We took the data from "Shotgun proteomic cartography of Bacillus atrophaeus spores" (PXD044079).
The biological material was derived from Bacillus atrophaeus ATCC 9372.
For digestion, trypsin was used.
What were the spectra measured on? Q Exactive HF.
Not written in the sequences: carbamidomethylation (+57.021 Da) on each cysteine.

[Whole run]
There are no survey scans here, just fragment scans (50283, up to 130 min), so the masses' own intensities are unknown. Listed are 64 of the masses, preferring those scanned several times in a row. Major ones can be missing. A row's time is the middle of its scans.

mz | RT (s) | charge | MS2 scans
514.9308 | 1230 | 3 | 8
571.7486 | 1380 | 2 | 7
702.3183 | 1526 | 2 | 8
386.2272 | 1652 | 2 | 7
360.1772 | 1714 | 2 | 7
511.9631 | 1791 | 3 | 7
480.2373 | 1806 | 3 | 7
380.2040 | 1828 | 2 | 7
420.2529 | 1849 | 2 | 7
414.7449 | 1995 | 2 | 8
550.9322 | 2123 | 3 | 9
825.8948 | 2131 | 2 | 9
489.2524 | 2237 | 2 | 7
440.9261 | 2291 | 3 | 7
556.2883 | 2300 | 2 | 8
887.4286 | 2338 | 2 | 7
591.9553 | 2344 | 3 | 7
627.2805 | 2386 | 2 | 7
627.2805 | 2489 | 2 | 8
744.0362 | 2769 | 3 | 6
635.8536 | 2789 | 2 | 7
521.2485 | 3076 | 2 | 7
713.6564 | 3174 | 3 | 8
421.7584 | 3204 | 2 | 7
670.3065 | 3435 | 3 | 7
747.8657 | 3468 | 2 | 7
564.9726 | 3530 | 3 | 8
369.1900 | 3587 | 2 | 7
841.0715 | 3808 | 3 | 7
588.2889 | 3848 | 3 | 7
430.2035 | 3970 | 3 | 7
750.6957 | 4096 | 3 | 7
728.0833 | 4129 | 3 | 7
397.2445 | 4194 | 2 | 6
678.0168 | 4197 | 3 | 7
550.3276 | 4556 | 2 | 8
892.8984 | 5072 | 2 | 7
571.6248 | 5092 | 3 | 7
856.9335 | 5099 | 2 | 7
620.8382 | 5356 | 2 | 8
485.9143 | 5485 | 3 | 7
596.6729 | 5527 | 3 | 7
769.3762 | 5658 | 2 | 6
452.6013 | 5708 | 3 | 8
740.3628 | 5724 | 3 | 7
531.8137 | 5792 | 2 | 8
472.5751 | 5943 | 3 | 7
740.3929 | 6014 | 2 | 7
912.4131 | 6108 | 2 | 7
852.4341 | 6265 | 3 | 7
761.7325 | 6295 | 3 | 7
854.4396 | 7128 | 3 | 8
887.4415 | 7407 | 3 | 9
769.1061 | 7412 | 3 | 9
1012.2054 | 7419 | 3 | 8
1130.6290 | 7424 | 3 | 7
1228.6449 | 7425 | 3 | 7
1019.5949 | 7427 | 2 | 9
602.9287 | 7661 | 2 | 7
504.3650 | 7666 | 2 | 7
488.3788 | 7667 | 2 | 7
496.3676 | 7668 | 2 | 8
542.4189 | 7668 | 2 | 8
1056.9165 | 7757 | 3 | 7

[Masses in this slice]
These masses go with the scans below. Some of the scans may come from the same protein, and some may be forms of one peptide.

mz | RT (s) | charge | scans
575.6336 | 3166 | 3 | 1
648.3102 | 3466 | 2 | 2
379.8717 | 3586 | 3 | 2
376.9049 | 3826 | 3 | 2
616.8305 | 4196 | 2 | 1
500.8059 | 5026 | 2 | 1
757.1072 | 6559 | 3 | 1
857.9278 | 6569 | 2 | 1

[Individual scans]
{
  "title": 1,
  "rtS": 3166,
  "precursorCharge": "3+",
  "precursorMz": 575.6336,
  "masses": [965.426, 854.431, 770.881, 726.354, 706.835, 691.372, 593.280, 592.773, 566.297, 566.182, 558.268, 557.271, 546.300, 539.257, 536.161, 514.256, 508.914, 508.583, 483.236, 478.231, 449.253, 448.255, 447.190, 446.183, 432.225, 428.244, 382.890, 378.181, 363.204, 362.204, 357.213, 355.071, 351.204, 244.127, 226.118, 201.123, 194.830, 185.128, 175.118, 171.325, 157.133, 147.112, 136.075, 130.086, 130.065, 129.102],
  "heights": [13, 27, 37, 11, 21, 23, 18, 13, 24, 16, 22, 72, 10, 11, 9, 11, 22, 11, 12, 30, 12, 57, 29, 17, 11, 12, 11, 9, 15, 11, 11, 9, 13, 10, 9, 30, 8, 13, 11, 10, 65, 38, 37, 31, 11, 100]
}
Peaks accounted for:
147.112 y1
351.204 y3
448.255 y4
691.372 y6
854.431 y7
592.773 y10++
706.835 y12++
770.881 y13++
514.256 y13+++
185.128 b2
428.244 b4
129.102 y1-H2O
130.086 y1-NH3
483.236 y8-NH3++
726.354 b7-NH3
157.133 a2
201.123 internal-IS
244.127 internal-KD
357.213 internal-IKD
136.075 immonium Y
593.280 y10++ isotope
Best hit: AIKDISDQYDKPGFK
Chance of being right: 99%
From: Regulator of YycFG (BATR1942_18285, A0ABM5M327)

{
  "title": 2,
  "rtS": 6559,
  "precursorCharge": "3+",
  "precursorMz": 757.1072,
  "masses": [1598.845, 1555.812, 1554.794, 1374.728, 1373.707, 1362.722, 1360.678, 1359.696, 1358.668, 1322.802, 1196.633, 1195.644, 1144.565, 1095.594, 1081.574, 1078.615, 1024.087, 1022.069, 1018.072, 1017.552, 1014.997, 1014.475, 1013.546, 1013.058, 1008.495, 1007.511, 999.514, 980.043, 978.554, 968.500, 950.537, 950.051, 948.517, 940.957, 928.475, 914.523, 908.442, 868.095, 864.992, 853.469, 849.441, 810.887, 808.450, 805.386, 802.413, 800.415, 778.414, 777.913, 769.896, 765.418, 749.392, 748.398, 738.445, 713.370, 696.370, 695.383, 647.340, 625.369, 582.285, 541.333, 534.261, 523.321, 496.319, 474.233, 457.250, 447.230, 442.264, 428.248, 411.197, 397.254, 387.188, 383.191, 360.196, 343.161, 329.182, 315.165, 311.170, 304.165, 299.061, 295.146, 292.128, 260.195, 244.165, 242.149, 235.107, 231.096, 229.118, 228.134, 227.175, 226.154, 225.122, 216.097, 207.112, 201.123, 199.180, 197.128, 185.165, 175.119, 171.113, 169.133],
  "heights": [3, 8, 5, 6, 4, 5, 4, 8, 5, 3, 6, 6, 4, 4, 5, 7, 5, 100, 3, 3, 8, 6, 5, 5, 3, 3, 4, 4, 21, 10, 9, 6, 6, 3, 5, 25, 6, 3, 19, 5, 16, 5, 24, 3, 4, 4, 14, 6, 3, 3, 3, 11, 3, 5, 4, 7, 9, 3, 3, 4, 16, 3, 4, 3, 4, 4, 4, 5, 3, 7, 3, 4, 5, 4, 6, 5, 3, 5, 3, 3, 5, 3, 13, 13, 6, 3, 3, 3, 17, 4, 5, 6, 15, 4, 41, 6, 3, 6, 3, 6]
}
Peaks accounted for:
175.119 y1
360.196 y3
447.230 y4
534.261 y5
647.340 y6
748.398 y7
849.441 y8
948.517 y9
1095.594 y10
1362.722 y13
808.450 y15++
864.992 y16++
914.523 y17++
950.051 y18++
978.554 y19++
1022.069 y20++
1078.615 y21++
227.175 b2
442.264 b5
541.333 b6
1598.845 y15-NH3
1013.058 y20-H2O++
1013.546 y20-NH3++
523.321 b6-H2O
199.180 a2
169.133 internal-PV-CO
171.113 internal-AV
197.128 internal-PV
201.123 internal-LS
216.097 internal-SGA
228.134 internal-GAV
315.165 internal-SGAV
329.182 internal-LSGA
Best hit: LLSGAVIPRPVAFVTTLSSANR
Chance of being right: 99%
From: Flavin reductase like domain-containing protein (BATR1942_15930, A0ABM5M1U6)

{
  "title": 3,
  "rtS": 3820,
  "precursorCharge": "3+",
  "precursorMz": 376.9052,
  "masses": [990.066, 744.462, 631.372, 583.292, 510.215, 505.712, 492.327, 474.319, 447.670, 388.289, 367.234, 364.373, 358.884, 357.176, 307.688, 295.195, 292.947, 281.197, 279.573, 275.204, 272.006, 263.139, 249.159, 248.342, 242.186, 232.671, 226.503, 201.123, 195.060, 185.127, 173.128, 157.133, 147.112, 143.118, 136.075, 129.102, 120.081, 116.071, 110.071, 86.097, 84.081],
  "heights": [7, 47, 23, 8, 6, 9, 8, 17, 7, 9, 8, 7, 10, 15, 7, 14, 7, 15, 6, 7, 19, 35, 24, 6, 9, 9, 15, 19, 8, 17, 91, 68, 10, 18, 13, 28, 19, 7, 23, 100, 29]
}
Peaks accounted for:
147.112 y1
275.204 y2
388.289 y3
631.372 y5
744.462 y6
185.127 b2
129.102 y1-H2O
367.234 b4-H2O
157.133 a2
357.176 internal-LNE
84.081 immonium K-NH3
86.097 immonium L/I
Best hit: ALTVLNELKK
Chance of being right: 99%
From: adenine deaminase (BATR1942_00810, A0ABM5LTD1)

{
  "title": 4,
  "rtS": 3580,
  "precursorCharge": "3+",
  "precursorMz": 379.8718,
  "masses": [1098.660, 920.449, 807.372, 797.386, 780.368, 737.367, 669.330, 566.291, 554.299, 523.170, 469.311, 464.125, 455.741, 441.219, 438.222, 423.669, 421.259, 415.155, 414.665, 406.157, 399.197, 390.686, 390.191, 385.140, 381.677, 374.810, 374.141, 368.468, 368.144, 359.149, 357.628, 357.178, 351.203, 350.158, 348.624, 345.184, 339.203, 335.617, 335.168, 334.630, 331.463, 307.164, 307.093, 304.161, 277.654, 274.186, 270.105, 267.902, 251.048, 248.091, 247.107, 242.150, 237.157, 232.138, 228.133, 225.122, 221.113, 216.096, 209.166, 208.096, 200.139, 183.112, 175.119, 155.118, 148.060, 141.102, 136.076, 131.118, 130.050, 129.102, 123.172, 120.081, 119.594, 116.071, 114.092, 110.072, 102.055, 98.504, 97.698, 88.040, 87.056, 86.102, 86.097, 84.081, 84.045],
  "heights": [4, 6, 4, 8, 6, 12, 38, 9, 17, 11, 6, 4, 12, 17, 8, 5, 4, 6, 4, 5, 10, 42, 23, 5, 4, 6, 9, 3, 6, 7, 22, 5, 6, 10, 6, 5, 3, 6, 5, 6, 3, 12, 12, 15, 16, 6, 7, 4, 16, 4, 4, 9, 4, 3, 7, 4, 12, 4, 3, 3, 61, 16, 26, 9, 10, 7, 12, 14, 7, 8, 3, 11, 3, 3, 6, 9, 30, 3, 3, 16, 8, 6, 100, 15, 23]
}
Peaks accounted for:
175.119 y1
304.161 y2
441.219 y3
221.113 y3++
554.299 y4
277.654 y4++
669.330 y5
335.168 y5++
797.386 y6
399.197 y6++
455.741 y7++
228.133 b2
780.368 y6-NH3
390.191 y6-H2O++
390.686 y6-NH3++
566.291 b5-H2O
87.056 a1
200.139 a2
242.150 internal-LQ
357.178 internal-LQD
84.045 immonium E-H2O
86.097 immonium L/I
88.040 immonium D
102.055 immonium E
110.072 immonium H
Best hit: NILQDLHER
Chance of being right: 99%
From: adenine deaminase (BATR1942_00810, A0ABM5LTD1)

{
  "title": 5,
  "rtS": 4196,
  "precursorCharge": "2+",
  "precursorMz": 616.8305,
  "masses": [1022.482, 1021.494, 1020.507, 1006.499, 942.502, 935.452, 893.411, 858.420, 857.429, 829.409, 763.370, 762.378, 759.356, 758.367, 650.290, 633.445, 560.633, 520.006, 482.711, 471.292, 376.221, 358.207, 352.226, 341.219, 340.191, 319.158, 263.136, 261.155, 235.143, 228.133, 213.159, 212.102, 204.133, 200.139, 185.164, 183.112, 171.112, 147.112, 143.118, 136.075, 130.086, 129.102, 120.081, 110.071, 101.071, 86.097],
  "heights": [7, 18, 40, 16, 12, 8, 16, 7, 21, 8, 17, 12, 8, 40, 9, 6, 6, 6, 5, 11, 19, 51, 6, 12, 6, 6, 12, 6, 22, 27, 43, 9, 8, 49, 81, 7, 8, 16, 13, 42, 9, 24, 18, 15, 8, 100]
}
Peaks accounted for:
147.112 y1
261.155 y2
358.207 y3
471.292 y4
758.367 y7
857.429 y8
1020.507 y9
213.159 b2
376.221 b3
762.378 b7
129.102 y1-H2O
130.086 y1-NH3
185.164 a2
212.102 internal-PN
235.143 internal-VY-CO
263.136 internal-VY
86.097 immonium L/I
136.075 immonium Y
Best hit: IVYVGDDLPNK
Chance of being right: 99%
From: adenine deaminase (BATR1942_00810, A0ABM5LTD1)

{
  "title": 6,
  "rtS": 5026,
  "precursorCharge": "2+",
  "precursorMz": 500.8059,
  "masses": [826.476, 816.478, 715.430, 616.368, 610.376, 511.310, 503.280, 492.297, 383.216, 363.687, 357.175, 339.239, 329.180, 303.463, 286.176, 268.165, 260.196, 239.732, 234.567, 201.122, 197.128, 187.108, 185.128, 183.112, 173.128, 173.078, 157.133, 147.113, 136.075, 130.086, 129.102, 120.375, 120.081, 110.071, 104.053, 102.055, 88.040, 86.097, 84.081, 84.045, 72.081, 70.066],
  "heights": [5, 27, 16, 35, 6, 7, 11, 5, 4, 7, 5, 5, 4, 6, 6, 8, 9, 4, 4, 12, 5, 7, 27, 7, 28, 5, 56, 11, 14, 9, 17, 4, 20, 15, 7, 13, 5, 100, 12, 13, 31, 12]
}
Against scan 3, the neutral mass is about 128.10 Da lighter. Recurring here: scan 3's b2 and y1. Moved by the same mass: that scan's y3 to 260.196 (y2 here), y5 to 503.280 (y4 here), y6 to 616.368 (y5 here).
Peaks accounted for:
147.113 y1
260.196 y2
503.280 y4
616.368 y5
715.430 y6
816.478 y7
185.128 b2
286.176 b3
129.102 y1-H2O
130.086 y1-NH3
268.165 b3-H2O
157.133 a2
492.297 precursor-NH3++
173.128 internal-TV-CO
183.112 internal-TV-H2O
201.122 internal-TV
357.175 internal-LNE
72.081 immonium V
84.045 immonium E-H2O
84.081 immonium K-NH3
86.097 immonium L/I
102.055 immonium E
Best hit: ALTVLNELK
Chance of being right: 99%
From: adenine deaminase (BATR1942_00810, A0ABM5LTD1)

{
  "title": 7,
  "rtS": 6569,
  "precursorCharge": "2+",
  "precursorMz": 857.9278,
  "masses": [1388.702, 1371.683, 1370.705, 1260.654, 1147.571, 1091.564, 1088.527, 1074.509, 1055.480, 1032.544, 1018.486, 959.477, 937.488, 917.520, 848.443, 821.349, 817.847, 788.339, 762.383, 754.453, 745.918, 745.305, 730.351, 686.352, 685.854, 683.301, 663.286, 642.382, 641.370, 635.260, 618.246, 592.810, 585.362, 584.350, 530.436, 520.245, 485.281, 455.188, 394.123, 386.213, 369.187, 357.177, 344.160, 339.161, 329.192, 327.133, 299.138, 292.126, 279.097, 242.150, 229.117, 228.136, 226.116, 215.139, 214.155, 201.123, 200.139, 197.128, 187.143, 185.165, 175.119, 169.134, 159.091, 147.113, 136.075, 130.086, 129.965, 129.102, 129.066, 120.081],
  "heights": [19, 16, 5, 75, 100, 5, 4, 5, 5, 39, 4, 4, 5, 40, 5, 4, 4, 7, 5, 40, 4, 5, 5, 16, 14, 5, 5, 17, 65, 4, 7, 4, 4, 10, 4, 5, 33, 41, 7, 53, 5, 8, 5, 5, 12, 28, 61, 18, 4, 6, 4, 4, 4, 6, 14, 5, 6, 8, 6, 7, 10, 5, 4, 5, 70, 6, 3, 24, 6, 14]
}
Peaks accounted for:
175.119 y1
329.192 y3
386.213 y4
485.281 y5
584.350 y6
641.370 y7
754.453 y8
917.520 y9
1032.544 y10
1147.571 y11
1260.654 y12
1388.702 y13
327.133 b2
455.188 b3
683.301 b5
369.187 y4-NH3
1370.705 y13-H2O
1371.683 y13-NH3
685.854 y13-H2O++
686.352 y13-NH3++
299.138 a2
201.123 internal-ID-CO
214.155 internal-QI-CO
229.117 internal-ID
242.150 internal-QI
279.097 internal-DY
292.126 internal-YQ
357.177 internal-QID
394.123 internal-DDY
136.075 immonium Y
Best hit: YYQIDDYLGVVGPGR
Chance of being right: 99%
From: adenine deaminase (BATR1942_00810, A0ABM5LTD1)

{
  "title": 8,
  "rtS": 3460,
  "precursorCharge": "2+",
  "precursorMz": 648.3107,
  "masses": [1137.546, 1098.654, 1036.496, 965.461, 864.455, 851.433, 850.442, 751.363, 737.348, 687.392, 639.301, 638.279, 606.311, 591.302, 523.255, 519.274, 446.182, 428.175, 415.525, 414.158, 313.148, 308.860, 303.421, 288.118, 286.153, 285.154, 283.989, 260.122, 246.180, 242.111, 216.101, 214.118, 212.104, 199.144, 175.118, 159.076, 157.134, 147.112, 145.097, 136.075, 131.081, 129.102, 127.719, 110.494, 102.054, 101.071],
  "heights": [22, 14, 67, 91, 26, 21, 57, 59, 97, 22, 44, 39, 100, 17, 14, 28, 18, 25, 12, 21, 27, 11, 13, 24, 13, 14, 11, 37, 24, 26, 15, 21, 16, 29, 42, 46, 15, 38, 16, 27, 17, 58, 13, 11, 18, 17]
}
Peaks accounted for:
147.112 y1
246.180 y2
519.274 y5
606.311 y6
737.348 y7
850.442 y8
965.461 y9
1036.496 y10
1137.546 y11
159.076 b2
260.122 b3
446.182 b5
129.102 y1-H2O
242.111 b3-H2O
313.148 b4-H2O
428.175 b5-H2O
131.081 a2
639.301 precursor-H2O++
288.118 internal-TAD
102.054 immonium E
Best hit: TGTADLMSGSEVK
Chance of being right: 99%
From: Regulator of YycFG (BATR1942_18285, A0ABM5M327)

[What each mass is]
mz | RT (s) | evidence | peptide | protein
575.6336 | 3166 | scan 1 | AIKDISDQYDKPGFK | Regulator of YycFG (A0ABM5M327)
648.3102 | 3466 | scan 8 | TGTADLMSGSEVK | Regulator of YycFG (A0ABM5M327)
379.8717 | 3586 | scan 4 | NILQDLHER | adenine deaminase (A0ABM5LTD1)
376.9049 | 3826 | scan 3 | ALTVLNELKK | adenine deaminase (A0ABM5LTD1)
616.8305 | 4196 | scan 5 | IVYVGDDLPNK | adenine deaminase (A0ABM5LTD1)
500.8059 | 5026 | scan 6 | ALTVLNELK | adenine deaminase (A0ABM5LTD1)
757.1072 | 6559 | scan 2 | LLSGAVIPRPVAFVTTLSSANR | Flavin reductase like domain-containing protein (A0ABM5M1U6)
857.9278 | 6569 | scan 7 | YYQIDDYLGVVGPGR | adenine deaminase (A0ABM5LTD1)

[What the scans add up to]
- Scans 1 and 8: 2 peptides of Regulator of YycFG (BATR1942_18285, A0ABM5M327). These scans cover residues 96-110 and 376-388 of its 450 residues.
- Scans 3, 4, 5, 6 and 7: 5 peptides of adenine deaminase (BATR1942_00810, A0ABM5LTD1). These scans cover residues 55-65, 127-136, 262-270 and 323-337 of its 580 residues.